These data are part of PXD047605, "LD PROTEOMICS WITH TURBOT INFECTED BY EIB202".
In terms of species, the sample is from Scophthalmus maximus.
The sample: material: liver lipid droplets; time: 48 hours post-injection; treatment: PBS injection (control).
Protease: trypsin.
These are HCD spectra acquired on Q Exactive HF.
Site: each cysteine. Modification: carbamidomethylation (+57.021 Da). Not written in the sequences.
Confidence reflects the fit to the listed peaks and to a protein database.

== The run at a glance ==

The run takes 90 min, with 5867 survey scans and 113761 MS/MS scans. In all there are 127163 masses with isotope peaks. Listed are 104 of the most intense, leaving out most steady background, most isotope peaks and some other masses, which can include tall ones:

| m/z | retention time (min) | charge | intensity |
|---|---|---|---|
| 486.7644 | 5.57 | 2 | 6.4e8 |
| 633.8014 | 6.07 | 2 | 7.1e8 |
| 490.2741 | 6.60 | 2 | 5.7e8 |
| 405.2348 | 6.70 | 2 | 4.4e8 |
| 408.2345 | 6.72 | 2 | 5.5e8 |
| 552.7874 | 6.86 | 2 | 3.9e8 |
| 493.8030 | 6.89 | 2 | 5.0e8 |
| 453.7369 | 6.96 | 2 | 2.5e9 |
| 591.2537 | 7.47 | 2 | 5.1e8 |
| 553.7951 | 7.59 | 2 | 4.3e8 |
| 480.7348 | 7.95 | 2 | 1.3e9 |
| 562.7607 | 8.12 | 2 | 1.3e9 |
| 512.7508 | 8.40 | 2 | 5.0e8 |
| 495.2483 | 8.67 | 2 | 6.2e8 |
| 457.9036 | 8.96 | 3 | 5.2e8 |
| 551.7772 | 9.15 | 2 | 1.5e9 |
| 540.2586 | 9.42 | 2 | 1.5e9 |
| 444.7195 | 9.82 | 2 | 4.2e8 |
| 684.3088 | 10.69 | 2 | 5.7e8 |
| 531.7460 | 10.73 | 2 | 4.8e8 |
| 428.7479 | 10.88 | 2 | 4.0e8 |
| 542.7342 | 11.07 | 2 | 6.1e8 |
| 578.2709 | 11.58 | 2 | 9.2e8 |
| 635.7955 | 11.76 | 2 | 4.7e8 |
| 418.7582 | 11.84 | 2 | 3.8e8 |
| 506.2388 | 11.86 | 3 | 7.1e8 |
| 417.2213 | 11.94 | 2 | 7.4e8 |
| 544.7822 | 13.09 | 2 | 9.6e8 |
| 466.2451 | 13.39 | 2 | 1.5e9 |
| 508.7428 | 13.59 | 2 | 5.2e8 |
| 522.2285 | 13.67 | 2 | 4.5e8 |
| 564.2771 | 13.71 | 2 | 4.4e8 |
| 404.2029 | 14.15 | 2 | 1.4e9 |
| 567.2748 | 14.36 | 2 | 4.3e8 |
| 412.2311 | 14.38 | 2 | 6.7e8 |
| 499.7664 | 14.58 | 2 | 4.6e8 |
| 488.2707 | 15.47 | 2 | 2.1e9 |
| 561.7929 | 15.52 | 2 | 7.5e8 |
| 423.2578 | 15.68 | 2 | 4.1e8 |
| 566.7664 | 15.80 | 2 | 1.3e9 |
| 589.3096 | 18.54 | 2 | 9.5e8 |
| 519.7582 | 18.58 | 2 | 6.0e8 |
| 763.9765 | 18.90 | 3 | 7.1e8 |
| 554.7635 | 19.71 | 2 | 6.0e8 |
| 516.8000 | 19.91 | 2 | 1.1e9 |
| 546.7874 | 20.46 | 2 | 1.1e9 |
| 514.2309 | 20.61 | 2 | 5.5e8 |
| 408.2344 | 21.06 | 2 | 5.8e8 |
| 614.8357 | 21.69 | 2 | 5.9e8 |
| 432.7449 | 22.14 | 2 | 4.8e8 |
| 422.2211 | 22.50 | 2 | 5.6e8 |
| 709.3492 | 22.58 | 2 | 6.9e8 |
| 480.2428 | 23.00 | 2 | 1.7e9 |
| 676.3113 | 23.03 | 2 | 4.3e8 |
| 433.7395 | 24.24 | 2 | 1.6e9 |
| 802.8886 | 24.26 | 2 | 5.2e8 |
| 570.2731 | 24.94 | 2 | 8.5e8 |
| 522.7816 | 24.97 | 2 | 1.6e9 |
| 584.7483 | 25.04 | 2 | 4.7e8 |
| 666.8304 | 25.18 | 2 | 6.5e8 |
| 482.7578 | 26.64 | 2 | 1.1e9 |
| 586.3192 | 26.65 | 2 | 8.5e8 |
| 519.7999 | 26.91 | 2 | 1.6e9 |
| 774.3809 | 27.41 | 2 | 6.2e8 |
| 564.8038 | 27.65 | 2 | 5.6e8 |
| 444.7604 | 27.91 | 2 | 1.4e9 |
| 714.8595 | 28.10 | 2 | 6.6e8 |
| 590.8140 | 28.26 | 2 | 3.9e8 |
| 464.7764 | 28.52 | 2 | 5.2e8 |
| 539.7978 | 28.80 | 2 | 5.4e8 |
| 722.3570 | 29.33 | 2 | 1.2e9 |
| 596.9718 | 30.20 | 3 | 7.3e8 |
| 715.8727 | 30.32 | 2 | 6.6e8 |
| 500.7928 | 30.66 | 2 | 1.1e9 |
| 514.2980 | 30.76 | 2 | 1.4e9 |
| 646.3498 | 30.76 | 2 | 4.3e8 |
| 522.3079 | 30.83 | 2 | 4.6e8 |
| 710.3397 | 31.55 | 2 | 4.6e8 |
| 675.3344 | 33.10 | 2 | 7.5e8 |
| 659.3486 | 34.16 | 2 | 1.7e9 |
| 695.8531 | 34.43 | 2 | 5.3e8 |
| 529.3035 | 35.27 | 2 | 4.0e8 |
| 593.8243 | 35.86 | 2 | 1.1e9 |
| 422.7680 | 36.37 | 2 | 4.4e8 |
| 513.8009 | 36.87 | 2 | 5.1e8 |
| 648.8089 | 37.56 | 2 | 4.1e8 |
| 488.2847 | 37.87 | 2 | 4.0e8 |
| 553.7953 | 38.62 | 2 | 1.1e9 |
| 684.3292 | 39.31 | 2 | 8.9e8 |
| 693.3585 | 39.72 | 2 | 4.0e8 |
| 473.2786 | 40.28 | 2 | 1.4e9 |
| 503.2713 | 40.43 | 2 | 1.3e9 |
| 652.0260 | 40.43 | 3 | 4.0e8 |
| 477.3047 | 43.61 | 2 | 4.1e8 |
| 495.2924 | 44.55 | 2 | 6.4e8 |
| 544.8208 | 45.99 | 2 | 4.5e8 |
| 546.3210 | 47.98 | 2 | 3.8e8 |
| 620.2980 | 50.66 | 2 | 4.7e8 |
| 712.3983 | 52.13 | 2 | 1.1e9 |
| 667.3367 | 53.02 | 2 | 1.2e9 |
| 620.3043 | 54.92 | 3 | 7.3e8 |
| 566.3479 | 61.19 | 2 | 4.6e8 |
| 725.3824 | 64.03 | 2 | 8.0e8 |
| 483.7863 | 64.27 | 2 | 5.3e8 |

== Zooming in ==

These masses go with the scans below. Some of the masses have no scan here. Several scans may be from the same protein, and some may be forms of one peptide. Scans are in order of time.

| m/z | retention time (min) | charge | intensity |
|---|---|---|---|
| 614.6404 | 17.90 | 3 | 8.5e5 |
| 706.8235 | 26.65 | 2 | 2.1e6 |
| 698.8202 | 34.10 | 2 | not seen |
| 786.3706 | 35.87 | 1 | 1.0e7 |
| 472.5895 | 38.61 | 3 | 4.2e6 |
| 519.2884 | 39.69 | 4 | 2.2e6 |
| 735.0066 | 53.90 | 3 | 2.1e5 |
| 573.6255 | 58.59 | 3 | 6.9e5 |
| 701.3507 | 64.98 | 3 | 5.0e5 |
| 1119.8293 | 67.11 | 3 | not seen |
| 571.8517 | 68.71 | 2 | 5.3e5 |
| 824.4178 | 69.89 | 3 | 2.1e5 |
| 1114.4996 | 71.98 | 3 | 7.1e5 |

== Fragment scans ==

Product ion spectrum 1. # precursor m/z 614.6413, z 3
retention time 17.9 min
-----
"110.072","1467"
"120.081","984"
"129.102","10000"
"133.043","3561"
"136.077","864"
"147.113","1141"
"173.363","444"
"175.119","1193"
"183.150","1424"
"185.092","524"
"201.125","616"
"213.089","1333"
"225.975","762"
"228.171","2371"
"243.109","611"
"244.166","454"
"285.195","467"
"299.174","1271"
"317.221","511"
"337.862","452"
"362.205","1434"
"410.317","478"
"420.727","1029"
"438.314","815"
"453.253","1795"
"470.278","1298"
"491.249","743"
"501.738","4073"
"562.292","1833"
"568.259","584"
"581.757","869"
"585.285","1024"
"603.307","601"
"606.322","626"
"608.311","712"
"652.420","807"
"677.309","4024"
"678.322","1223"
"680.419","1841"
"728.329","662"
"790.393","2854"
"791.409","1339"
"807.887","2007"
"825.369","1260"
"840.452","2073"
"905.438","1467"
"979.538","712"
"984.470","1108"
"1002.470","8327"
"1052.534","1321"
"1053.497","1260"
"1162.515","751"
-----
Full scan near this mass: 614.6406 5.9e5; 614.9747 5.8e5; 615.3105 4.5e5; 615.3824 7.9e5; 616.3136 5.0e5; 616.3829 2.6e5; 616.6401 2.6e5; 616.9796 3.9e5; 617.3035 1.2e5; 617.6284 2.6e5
Explained peaks: 129.102 is y1-18; 133.043 is imm C(cam); 147.113 is y1; 185.092 is int. PD-28; 213.089 is int. PD; 228.171 is b2; 243.109 is int. GGQ; 362.205 is y3; 410.317 is a4; 420.727 is b8^2; 438.314 is b4; 453.253 is int. PLGGQ; 491.249 is y4; 501.738 is y9^2; 562.292 is y5; 581.757 is y10^2; 652.420 is a7; 677.309 is y6; 680.419 is b7; 790.393 is y7; 807.887 is y15^2; 840.452 is b8; 905.438 is y8; 984.470 is y9-18; 1002.470 is y9; 1052.534 is b10; 1162.515 is y10
Rank 1: KVPLGGQCPDLDAESQK (high, 99%)
Source protein: Sodium-coupled neutral amino acid symporter 2 (F2P81_018594, A0A6A4SA75)

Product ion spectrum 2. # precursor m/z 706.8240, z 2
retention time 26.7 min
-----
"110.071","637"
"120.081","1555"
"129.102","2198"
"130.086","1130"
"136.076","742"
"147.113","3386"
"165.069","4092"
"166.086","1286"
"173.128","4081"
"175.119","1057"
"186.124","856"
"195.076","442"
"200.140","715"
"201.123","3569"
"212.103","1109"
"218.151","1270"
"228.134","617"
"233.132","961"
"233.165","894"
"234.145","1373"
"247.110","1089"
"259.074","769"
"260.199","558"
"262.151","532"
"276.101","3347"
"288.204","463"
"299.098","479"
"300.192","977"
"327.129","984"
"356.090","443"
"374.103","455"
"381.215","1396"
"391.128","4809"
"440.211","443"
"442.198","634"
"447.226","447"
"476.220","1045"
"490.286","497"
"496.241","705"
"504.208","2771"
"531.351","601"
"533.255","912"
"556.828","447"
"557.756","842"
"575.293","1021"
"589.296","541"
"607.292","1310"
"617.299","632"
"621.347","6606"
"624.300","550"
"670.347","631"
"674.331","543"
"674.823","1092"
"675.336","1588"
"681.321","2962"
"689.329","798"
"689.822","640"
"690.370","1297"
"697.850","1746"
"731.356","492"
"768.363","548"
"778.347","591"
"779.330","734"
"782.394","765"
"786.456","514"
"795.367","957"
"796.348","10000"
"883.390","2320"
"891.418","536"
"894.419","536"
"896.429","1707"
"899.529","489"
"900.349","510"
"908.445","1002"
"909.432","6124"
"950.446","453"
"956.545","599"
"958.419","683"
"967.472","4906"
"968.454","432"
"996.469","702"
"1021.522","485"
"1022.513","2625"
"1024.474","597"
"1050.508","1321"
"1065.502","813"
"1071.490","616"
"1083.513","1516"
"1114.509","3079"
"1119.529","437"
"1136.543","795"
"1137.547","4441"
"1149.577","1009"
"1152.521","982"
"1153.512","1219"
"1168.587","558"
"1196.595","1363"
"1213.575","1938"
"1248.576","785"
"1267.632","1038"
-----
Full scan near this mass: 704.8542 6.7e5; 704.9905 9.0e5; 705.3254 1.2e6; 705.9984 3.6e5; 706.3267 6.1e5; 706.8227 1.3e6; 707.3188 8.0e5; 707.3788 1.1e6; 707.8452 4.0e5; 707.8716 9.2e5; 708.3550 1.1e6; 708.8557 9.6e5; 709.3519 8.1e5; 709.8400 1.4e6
Explained peaks: 120.081 is imm F; 129.102 is y1-18; 130.086 is y1-17; 147.113 is y1; 212.103 is b2-64; 234.145 is y2; 259.074 is b2-17; 276.101 is b2; 327.129 is b3-64; 374.103 is b3-17; 381.215 is y3; 391.128 is b3; 476.220 is a4; 496.241 is y4; 504.208 is b4; 617.299 is b5; 624.300 is y5; 674.823 is precursor-64^2; 681.321 is y6; 796.348 is y7; 891.418 is y8-18; 909.432 is y8; 1022.513 is y9; 1119.529 is y10-18; 1137.547 is y10; 1248.576 is y11-17
Rank 1: M(ox)QDLLN(deam)GQDFSK (high, 99%)
Source protein: EH domain-containing protein 1 (ehd1a, A0A8D3EA48)

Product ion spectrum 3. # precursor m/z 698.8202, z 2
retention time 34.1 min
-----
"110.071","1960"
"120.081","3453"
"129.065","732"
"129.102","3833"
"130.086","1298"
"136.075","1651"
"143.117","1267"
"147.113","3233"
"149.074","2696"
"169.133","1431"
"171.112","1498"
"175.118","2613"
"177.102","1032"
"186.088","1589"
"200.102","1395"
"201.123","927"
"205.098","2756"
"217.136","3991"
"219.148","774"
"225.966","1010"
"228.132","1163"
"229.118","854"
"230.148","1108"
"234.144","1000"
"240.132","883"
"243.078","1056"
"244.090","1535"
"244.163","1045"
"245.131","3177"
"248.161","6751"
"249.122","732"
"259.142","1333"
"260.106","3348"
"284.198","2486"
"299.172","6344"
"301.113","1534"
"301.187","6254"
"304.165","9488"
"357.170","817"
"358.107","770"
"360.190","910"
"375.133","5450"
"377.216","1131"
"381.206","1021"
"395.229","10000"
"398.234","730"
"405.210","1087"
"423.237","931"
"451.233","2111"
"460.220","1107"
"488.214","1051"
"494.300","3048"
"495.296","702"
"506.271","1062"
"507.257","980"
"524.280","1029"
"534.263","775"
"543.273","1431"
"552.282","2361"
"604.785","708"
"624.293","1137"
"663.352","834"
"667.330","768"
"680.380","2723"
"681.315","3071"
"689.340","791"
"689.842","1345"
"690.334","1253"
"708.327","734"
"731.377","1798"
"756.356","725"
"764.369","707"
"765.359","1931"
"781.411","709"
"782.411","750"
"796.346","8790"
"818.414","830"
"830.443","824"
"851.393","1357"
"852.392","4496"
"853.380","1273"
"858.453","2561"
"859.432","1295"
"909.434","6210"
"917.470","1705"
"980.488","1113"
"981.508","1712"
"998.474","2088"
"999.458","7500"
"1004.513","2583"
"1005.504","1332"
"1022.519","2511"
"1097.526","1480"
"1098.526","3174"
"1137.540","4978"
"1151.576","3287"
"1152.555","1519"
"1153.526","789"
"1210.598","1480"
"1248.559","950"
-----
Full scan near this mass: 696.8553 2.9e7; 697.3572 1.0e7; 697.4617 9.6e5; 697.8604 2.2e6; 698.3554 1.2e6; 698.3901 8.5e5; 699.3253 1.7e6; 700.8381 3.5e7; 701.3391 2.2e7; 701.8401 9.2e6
Relative to scan 2, this peptide measures about 16.01 Da lighter. The peaks in common include scan 2's y2, y3, y5, y6, y7, y8, y9 and y10.
Explained peaks: 120.081 is imm F; 129.102 is y1-18; 130.086 is y1-17; 147.113 is y1; 234.144 is y2; 243.078 is b2-17; 260.106 is b2; 301.113 is int. N(deam)GQ; 358.107 is b3-17; 375.133 is b3; 381.206 is y3; 460.220 is a4; 488.214 is b4; 624.293 is y5; 681.315 is y6; 796.346 is y7; 909.434 is y8; 1004.513 is y9-18; 1005.504 is y9-17; 1022.519 is y9; 1137.540 is y10; 1248.559 is y11-17
Rank 1: MQDLLN(deam)GQDFSK (fairly high, 90%)
Source protein: EH domain-containing protein 1 (ehd1a, A0A8D3EA48)

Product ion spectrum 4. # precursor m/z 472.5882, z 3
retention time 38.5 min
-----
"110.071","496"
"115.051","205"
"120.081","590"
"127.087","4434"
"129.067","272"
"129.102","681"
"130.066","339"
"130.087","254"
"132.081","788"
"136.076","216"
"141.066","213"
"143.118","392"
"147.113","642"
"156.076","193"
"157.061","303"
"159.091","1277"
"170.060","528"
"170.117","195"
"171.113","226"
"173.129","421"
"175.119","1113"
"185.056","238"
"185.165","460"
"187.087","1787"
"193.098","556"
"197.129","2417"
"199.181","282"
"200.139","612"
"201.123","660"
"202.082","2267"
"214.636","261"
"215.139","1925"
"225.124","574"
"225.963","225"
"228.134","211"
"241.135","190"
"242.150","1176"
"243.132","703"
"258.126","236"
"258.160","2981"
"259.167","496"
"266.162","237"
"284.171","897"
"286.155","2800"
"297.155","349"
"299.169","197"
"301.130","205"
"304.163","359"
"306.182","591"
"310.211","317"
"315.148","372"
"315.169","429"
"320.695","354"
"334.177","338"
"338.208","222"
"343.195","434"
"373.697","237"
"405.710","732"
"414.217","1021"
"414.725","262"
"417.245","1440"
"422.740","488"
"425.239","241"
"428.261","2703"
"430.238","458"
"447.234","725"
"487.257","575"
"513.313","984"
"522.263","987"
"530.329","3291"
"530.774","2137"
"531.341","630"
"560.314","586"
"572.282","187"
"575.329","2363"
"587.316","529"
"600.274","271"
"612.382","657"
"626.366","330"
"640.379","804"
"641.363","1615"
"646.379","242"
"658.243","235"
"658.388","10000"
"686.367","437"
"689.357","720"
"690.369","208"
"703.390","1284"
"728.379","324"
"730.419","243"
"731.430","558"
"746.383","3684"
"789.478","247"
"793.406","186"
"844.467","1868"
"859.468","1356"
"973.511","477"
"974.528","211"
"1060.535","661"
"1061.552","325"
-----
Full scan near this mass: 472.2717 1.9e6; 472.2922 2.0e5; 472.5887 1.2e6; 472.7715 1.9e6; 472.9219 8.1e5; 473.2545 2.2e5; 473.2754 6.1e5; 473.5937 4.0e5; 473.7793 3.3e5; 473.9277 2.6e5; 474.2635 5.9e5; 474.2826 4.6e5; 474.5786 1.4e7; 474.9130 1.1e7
Explained peaks: 110.071 is imm H; 129.102 is y1-18; 130.087 is y1-17; 136.076 is imm Y; 147.113 is y1; 215.139 is a2; 225.124 is b2-18; 243.132 is b2; 266.162 is y2-18; 284.171 is y2; 338.208 is b3-18; 373.697 is y6^2; 425.239 is b4-18; 430.238 is y7^2; 447.234 is y3; 487.257 is y8^2; 522.263 is y9-17^2; 530.774 is y9^2; 560.314 is y4; 587.316 is y10^2; 689.357 is y5; 728.379 is y6-18; 746.383 is y6; 859.468 is y7; 973.511 is y8; 1060.535 is y9
Rank 1: ELISNLGEIYHK (high, 99%)
Source protein: EH domain-containing protein 1 (ehd1a, A0A8D3EA48)

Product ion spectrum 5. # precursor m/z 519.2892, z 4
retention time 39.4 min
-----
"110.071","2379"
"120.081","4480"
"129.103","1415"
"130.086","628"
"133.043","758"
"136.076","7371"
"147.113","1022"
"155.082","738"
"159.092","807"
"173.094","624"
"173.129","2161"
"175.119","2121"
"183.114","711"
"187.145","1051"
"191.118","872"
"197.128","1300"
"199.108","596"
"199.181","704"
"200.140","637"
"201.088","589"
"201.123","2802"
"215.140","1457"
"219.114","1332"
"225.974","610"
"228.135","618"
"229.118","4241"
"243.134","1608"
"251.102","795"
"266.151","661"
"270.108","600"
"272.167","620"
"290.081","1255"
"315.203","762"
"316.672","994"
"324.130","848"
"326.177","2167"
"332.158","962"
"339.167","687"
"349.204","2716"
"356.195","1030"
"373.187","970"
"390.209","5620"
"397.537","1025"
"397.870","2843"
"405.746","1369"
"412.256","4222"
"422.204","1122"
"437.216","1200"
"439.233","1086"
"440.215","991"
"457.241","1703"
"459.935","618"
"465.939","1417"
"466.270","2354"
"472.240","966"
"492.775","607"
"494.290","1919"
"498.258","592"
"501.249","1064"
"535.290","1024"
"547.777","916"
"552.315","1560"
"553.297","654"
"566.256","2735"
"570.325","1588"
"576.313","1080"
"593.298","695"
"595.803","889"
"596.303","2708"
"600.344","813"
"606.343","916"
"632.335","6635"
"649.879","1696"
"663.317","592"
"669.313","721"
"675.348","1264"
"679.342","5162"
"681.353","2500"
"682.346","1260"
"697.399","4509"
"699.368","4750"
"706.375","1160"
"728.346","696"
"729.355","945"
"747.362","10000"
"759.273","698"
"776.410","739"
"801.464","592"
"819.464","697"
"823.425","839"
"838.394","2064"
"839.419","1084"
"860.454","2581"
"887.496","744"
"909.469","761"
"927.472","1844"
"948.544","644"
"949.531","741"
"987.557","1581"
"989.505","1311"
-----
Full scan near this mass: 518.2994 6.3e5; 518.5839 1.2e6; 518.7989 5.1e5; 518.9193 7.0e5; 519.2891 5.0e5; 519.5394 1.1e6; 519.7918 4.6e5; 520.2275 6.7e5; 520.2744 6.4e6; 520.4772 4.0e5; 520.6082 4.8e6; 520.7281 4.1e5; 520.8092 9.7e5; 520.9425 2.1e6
Explained peaks: 110.071 is imm H; 129.103 is y1-18; 130.086 is y1-17; 147.113 is y1; 200.140 is y2-18; 201.123 is y2-17; 215.140 is a2; 219.114 is b4^2; 243.134 is b2; 266.151 is int. PPA; 315.203 is y3; 324.130 is int. EGH; 412.256 is y4; 437.216 is b4; 465.939 is y13^3; 466.270 is y13^3 13C; 494.290 is y9^2; 535.290 is b10-18^2; 566.256 is b5; 576.313 is int. PEHLV; 649.879 is y12^2; 675.348 is int. PTLPEH; 679.342 is b6; 819.464 is y15^2; 987.557 is y9
Rank 1: LEGHELPPTLPEHLVPPAK (high, 99%)
Source protein: EH domain-containing protein 1 (ehd1a, A0A8D3EA48)
Likely co-fragmented peptide: QVQTLEIDLESQR, charge 3, m/z 520.27; its peaks: 175.119 is y1; 228.135 is b2; 356.195 is b3; 390.209 is y3; 457.241 is b4; 570.325 is b5; 632.335 is y5; 699.368 is b6; 747.362 is y6; 860.454 is y7

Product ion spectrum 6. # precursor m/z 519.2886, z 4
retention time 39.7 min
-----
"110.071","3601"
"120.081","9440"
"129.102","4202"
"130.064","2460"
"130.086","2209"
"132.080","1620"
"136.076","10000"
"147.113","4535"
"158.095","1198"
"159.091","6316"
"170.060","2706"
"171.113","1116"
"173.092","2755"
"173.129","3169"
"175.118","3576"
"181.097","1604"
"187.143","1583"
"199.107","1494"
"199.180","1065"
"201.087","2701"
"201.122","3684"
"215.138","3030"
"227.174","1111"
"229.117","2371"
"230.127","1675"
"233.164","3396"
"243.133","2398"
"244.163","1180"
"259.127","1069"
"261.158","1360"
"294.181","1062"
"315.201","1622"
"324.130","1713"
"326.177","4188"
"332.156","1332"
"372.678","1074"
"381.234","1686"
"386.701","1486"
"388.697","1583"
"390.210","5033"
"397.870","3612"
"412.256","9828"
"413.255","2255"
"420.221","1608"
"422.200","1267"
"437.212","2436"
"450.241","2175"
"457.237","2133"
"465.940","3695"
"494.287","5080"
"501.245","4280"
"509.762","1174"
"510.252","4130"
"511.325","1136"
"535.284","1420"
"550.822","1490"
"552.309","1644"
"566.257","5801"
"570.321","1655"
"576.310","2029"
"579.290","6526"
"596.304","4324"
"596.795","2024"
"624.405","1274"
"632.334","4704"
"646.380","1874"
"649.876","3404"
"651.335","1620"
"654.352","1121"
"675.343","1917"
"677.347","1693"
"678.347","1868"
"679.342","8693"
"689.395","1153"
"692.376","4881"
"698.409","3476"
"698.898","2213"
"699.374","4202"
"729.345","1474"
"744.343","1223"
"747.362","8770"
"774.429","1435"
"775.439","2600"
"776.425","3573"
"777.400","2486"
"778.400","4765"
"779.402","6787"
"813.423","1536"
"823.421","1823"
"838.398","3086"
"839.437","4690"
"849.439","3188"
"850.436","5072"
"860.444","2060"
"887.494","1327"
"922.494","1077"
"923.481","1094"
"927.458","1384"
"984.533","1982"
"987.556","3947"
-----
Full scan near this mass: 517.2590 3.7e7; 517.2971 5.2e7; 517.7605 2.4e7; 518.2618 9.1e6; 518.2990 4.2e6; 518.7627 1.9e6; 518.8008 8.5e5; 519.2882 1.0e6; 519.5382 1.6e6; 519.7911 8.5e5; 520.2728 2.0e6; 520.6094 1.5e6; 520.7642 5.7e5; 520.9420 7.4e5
Same precursor as scan 5 and at about the same time. Recurring here: scan 5's b6, y1, y3, y4, y9, y9^2, y12^2 and y13^3.
Explained peaks: 110.071 is imm H; 129.102 is y1-18; 130.086 is y1-17; 147.113 is y1; 201.122 is y2-17; 215.138 is a2; 243.133 is b2; 294.181 is int. VPP; 315.201 is y3; 324.130 is int. EGH; 381.234 is y7^2; 388.697 is b7^2; 412.256 is y4; 437.212 is b4; 465.940 is y13^3; 494.287 is y9^2; 511.325 is y5; 535.284 is b10-18^2; 550.822 is y10^2; 566.257 is b5; 576.310 is int. PEHLV; 624.405 is y6; 649.876 is y12^2; 654.352 is y18^3; 675.343 is int. PTLPEH; 679.342 is b6; 689.395 is y13-18^2; 698.409 is y13^2; 987.556 is y9
Rank 1: LEGHELPPTLPEHLVPPAK (high, 99%)
Source protein: EH domain-containing protein 1 (ehd1a, A0A8D3EA48)
Likely co-fragmented peptide: QVQTLEIDLESQR, charge 3, m/z 520.27; its peaks: 175.118 is y1; 390.210 is y3; 457.237 is b4; 570.321 is b5; 632.334 is y5; 747.362 is y6; 860.444 is y7

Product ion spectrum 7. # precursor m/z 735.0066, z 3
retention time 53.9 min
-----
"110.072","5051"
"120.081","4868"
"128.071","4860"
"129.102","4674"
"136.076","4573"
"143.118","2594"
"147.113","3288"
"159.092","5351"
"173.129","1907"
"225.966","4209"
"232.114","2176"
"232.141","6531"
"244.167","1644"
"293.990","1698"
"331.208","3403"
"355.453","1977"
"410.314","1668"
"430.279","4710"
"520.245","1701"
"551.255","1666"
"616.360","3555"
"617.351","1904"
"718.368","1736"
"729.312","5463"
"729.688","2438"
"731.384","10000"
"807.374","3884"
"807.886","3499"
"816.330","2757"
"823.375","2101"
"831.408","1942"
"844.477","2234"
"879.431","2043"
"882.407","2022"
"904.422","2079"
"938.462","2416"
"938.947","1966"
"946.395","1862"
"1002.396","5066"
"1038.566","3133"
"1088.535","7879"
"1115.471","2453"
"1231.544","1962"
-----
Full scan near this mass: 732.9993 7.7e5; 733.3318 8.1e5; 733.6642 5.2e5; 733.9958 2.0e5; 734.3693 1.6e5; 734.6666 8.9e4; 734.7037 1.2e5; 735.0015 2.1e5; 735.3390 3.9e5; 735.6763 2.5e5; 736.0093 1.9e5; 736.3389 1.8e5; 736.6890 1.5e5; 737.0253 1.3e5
Explained peaks: 110.072 is imm H; 136.076 is imm Y; 159.092 is imm W; 232.141 is y2; 331.208 is y3; 430.279 is y4; 616.360 is y5; 731.384 is y6; 816.330 is b9; 844.477 is y7; 1002.396 is b11; 1088.535 is y9; 1115.471 is b12
Rank 1: GHGYGEGASEGIDELDWVVGR (fairly high, 90%)
Source protein: EH domain-containing protein 1 (ehd1a, A0A8D3EA48)

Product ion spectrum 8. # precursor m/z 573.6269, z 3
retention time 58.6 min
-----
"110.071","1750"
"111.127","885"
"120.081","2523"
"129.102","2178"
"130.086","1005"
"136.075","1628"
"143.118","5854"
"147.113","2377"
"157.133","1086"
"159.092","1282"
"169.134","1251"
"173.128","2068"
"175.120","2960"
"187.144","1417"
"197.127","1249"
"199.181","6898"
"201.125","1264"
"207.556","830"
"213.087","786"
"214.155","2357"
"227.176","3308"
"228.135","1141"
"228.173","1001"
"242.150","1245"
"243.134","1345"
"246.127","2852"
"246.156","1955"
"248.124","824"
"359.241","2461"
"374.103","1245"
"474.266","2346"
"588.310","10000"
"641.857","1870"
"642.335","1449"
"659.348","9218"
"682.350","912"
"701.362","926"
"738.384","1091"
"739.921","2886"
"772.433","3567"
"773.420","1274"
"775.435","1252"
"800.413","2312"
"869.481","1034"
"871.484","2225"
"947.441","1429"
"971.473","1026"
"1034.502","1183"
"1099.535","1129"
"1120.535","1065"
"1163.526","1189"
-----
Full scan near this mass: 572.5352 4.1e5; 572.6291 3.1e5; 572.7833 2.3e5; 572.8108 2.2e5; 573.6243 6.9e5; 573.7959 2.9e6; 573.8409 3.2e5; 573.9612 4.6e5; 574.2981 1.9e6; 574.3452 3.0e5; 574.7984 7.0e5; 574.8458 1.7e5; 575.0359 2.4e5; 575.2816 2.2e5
Explained peaks: 173.128 is int. TV-28; 175.120 is y1; 199.181 is a2; 201.125 is int. TV; 227.176 is b2; 243.134 is int. LE; 246.156 is y2; 359.241 is y3; 474.266 is y4; 588.310 is y5; 659.348 is y6; 772.433 is y7; 800.413 is b7; 947.441 is b8; 1034.502 is y9; 1099.535 is y10-64; 1163.526 is y10
Rank 1: LLETVEDM(ox)LANDIAR (high, 99%)
Source protein: EH domain-containing protein 1 (ehd1a, A0A8D3EA48)

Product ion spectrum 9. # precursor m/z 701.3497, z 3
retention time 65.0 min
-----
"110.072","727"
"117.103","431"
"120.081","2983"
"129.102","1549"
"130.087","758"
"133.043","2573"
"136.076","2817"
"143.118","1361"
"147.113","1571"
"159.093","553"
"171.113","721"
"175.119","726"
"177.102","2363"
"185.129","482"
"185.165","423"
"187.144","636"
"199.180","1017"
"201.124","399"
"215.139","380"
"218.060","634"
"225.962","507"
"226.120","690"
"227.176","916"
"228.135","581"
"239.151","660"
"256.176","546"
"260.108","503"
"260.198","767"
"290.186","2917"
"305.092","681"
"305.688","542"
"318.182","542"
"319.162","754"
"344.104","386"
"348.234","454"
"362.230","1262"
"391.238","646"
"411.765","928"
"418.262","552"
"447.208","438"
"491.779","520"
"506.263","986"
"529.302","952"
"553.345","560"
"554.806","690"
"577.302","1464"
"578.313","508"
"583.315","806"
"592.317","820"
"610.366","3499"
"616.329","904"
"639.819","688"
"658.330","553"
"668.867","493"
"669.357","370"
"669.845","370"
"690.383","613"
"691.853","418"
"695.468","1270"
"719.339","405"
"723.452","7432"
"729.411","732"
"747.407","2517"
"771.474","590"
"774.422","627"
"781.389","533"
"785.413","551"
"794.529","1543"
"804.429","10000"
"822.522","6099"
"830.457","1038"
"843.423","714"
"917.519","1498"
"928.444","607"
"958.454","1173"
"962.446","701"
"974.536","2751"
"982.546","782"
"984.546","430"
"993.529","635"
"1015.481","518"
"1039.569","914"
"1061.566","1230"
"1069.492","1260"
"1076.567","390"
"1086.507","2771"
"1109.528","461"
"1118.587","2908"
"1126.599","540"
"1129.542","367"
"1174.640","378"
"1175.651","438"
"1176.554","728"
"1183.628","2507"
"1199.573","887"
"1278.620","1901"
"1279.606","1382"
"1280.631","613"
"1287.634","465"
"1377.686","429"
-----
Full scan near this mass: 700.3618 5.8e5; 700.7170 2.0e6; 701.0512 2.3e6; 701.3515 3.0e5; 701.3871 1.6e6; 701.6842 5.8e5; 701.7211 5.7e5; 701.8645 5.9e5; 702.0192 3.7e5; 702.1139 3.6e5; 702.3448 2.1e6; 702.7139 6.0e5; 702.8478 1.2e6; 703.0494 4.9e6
Explained peaks: 120.081 is imm F; 129.102 is y1-18; 130.087 is y1-17; 136.076 is imm Y; 147.113 is y1; 226.120 is b2-18; 319.162 is y3; 529.302 is y5; 616.329 is y6; 691.853 is y12^2; 729.411 is y7; 830.457 is y8; 962.446 is b8; 993.529 is y9; 1109.528 is b9
Rank 1: DKPTYDEIFYTLSPIN(deam)GK (fairly high, 85%) / other (very low, 15%)
Source protein: EH domain-containing protein 1 (ehd1a, A0A8D3EA48)

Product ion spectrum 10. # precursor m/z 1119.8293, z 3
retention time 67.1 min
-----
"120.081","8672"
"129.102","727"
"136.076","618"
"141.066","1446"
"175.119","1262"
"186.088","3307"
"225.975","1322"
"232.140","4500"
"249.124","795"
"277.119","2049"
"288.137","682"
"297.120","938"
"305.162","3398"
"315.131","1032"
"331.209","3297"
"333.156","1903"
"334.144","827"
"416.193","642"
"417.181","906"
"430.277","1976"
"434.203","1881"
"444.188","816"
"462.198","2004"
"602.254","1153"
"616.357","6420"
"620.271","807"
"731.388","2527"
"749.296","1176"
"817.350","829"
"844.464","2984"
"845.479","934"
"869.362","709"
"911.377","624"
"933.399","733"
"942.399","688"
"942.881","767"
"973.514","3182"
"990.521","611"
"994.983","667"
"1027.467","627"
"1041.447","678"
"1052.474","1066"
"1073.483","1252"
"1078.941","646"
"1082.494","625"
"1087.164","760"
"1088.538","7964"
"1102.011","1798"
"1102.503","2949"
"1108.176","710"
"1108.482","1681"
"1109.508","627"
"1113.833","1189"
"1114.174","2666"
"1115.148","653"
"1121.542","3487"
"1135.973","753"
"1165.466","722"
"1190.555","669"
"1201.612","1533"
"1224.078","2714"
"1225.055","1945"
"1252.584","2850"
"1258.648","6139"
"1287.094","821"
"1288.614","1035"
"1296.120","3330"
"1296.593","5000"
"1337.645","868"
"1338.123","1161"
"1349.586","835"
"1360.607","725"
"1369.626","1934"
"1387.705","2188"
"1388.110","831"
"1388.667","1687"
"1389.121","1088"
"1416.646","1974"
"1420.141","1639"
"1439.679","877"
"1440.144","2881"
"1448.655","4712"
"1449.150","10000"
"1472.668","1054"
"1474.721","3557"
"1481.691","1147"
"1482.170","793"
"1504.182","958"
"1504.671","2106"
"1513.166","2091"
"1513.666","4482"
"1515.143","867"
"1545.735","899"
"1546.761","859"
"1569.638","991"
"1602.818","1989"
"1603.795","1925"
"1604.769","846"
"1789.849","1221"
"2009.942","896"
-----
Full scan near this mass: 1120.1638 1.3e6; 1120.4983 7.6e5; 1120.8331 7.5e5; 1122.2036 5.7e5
Compared with scan 7, the neutral mass is about 1154.47 Da heavier. The peaks in common include scan 7's y2, y3, y4, y5, y6, y7 and y9.
Explained peaks: 120.081 is imm F; 136.076 is imm Y; 175.119 is y1; 186.088 is b3; 232.140 is y2; 249.124 is int. FE-28; 277.119 is int. FE; 305.162 is a4; 315.131 is int. GEGA; 331.209 is y3; 333.156 is b4; 430.277 is y4; 434.203 is a5; 444.188 is b5-18; 462.198 is b5; 602.254 is b7-18; 616.357 is y5; 620.271 is b7; 731.388 is y6; 749.296 is b8-18; 844.464 is y7; 869.362 is b18-18^2; 933.399 is b20-18^2; 942.399 is b20^2; 973.514 is y8; 1073.483 is y20^2; 1078.941 is b23^2; 1088.538 is y9; 1102.011 is y21^2; 1102.503 is y21^2 13C; 1113.833 is precursor-18^3; 1114.174 is precursor-17^3; 1201.612 is y10; 1224.078 is y23^2; 1252.584 is y24^2; 1258.648 is y11; 1287.094 is y25-18^2; 1360.607 is y26-18^2; 1369.626 is y26^2; 1387.705 is y12; 1416.646 is y28-64^2; 1420.141 is y27^2; 1440.144 is y28-17^2; 1448.655 is y28^2; 1449.150 is y28^2 13C; 1474.721 is y13; 1504.182 is y29-18^2; 1504.671 is y29-17^2; 1513.166 is y29^2; 1513.666 is y29^2 13C; 1545.735 is y14; 1569.638 is b16
Rank 1: GGAFEGTM(ox)SGPFGHGYGEGASEGIDELDWVVGR (high, 99%)
Source protein: EH domain-containing protein 1 (ehd1a, A0A8D3EA48)

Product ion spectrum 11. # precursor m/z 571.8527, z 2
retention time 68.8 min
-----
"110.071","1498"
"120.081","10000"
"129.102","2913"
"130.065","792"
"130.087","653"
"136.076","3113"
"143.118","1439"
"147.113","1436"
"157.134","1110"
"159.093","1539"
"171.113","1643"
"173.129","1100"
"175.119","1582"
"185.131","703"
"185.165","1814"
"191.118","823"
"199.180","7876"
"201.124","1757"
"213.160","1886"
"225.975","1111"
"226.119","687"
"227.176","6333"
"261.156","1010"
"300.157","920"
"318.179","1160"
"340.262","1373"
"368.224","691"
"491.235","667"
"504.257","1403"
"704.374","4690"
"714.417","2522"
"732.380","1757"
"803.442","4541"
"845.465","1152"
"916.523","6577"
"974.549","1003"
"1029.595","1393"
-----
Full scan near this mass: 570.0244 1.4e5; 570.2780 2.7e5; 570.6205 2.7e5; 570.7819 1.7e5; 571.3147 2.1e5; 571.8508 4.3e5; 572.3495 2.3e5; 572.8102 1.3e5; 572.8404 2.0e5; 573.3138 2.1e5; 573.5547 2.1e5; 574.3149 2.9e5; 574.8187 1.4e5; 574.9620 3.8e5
Explained peaks: 129.102 is y1-18; 130.087 is y1-17; 147.113 is y1; 159.093 is imm W; 173.129 is int. SL-28; 185.165 is int. LV-28; 199.180 is a2; 201.124 is int. SL; 213.160 is int. LV; 227.176 is b2; 261.156 is y2; 318.179 is y3; 340.262 is b3; 504.257 is y4; 704.374 is y6; 803.442 is y7; 916.523 is y8
Rank 1: LLLVSLWGNK (high, 99%)
Source protein: Damage-control phosphatase ARMT1 (F2P81_024216, A0A6A4RM58)

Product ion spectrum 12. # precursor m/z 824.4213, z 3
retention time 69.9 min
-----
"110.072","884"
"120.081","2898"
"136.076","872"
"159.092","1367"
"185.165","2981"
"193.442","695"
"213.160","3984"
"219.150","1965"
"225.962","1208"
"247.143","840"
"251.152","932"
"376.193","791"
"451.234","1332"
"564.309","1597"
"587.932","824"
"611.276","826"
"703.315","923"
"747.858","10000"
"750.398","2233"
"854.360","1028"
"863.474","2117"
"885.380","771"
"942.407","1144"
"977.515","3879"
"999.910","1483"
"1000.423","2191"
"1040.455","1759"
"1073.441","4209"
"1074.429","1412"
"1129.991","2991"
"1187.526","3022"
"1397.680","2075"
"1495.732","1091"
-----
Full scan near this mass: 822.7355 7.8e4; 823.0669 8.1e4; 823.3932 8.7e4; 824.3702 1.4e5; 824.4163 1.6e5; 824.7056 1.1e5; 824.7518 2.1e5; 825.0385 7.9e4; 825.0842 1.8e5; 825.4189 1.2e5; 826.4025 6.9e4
Explained peaks: 110.072 is imm H; 120.081 is imm F; 136.076 is imm Y; 159.092 is imm W; 219.150 is int. VF-28; 247.143 is int. VF; 251.152 is b2; 451.234 is b4; 564.309 is b5; 747.858 is y13^2; 750.398 is b6; 863.474 is b7; 977.515 is b8; 1187.526 is y10; 1397.680 is y12
Rank 1: IHEALWLNPPISDYDVFNEAK (fairly high, 90%)
Source protein: Damage-control phosphatase ARMT1 (F2P81_024216, A0A6A4RM58)

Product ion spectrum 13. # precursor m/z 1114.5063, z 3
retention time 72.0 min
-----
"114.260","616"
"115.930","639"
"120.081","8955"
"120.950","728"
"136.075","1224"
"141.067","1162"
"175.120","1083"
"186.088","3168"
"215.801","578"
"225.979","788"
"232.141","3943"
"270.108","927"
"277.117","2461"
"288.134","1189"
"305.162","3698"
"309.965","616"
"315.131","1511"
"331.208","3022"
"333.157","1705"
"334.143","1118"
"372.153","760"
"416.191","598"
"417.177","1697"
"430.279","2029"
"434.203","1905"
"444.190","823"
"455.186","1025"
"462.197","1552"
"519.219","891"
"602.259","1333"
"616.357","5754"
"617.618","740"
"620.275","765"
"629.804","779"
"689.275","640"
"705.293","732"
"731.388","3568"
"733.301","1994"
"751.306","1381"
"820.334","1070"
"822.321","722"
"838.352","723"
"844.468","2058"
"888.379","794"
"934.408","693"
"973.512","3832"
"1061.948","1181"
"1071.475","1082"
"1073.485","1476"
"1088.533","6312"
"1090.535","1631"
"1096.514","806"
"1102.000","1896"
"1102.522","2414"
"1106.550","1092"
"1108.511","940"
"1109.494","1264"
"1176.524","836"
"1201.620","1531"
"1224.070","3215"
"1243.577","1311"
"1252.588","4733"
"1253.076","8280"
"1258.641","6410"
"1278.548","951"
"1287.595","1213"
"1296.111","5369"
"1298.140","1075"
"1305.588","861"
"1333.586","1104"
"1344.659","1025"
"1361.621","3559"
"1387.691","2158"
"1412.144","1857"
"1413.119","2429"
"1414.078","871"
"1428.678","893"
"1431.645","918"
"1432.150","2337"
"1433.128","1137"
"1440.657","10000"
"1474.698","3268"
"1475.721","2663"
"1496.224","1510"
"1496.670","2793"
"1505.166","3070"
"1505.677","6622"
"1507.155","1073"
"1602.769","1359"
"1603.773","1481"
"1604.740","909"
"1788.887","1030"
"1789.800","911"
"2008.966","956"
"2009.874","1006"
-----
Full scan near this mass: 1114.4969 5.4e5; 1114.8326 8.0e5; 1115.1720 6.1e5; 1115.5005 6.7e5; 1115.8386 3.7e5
Relative to scan 10, the neutral mass is about 15.97 Da lighter. Recurring here: that scan's y10, y11, y12, y13, y20^2, y21^2, y23^2 and y24^2. Shifted by that mass, divided by the ion's charge: that scan's y26^2 to 1361.621, y27^2 to 1412.144, y28^2 to 1440.657, y29^2 to 1505.166.
Explained peaks: 120.081 is imm F; 136.075 is imm Y; 175.120 is y1; 186.088 is b3; 232.141 is y2; 277.117 is int. FE; 305.162 is a4; 315.131 is int. GEGA; 331.208 is y3; 333.157 is b4; 334.143 is int. FEG; 430.279 is y4; 434.203 is a5; 444.190 is b5-18; 462.197 is b5; 519.219 is b6; 602.259 is b7-18; 616.357 is y5; 620.275 is b7; 731.388 is y6; 733.301 is b8-18; 751.306 is b8; 820.334 is b9-18; 838.352 is b9; 844.468 is y7; 973.512 is y8; 1061.948 is b23-18^2; 1073.485 is y20^2; 1088.533 is y9; 1102.000 is y21^2; 1108.511 is precursor-18^3; 1201.620 is y10; 1224.070 is y23^2; 1243.577 is y24-18^2; 1252.588 is y24^2; 1258.641 is y11; 1287.595 is y25-17^2; 1296.111 is y25^2; 1333.586 is b14; 1361.621 is y26^2; 1387.691 is y12; 1412.144 is y27^2; 1431.645 is y28-18^2; 1432.150 is y28-17^2; 1440.657 is y28^2; 1474.698 is y13; 1496.670 is y29-17^2; 1505.166 is y29^2; 1505.677 is y29^2 13C; 1602.769 is y15; 1603.773 is y15 13C
Rank 1: GGAFEGTMSGPFGHGYGEGASEGIDELDWVVGR (fairly high, 90%)
Source protein: EH domain-containing protein 1 (ehd1a, A0A8D3EA48)

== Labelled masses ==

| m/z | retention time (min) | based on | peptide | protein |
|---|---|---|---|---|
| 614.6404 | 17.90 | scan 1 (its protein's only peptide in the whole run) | KVPLGGQCPDLDAESQK | Sodium-coupled neutral amino acid symporter 2 (A0A6A4SA75) (rests on one peptide) |
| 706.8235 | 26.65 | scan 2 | M(ox)QDLLN(deam)GQDFSK | ehd1a |
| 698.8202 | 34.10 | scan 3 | MQDLLN(deam)GQDFSK | ehd1a |
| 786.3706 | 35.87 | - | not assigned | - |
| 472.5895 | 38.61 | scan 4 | ELISNLGEIYHK | ehd1a |
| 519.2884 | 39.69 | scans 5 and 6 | LEGHELPPTLPEHLVPPAK | ehd1a |
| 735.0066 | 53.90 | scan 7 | GHGYGEGASEGIDELDWVVGR | ehd1a |
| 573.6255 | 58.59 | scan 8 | LLETVEDM(ox)LANDIAR | ehd1a |
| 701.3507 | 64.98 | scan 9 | DKPTYDEIFYTLSPIN(deam)GK | ehd1a |
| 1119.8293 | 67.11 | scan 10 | GGAFEGTM(ox)SGPFGHGYGEGASEGIDELDWVVGR | ehd1a |
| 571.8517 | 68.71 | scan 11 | LLLVSLWGNK | Damage-control phosphatase ARMT1 (A0A6A4RM58) |
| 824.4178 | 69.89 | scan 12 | IHEALWLNPPISDYDVFNEAK | Damage-control phosphatase ARMT1 (A0A6A4RM58) |
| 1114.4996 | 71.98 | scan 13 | GGAFEGTMSGPFGHGYGEGASEGIDELDWVVGR | ehd1a |

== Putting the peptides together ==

- Scans 2, 3, 4, 5, 6, 7, 8, 9, 10 and 13: 7 peptides of EH domain-containing protein 1 (ehd1a, A0A8D3EA48). These scans cover residues 329-340, 358-369, 377-391, 410-460 and 511-529 of its 536 residues.
- Scans 11 and 12: 2 peptides of Damage-control phosphatase ARMT1 (F2P81_024216, A0A6A4RM58). These scans cover residues 147-167 and 207-216 of its 1073 residues.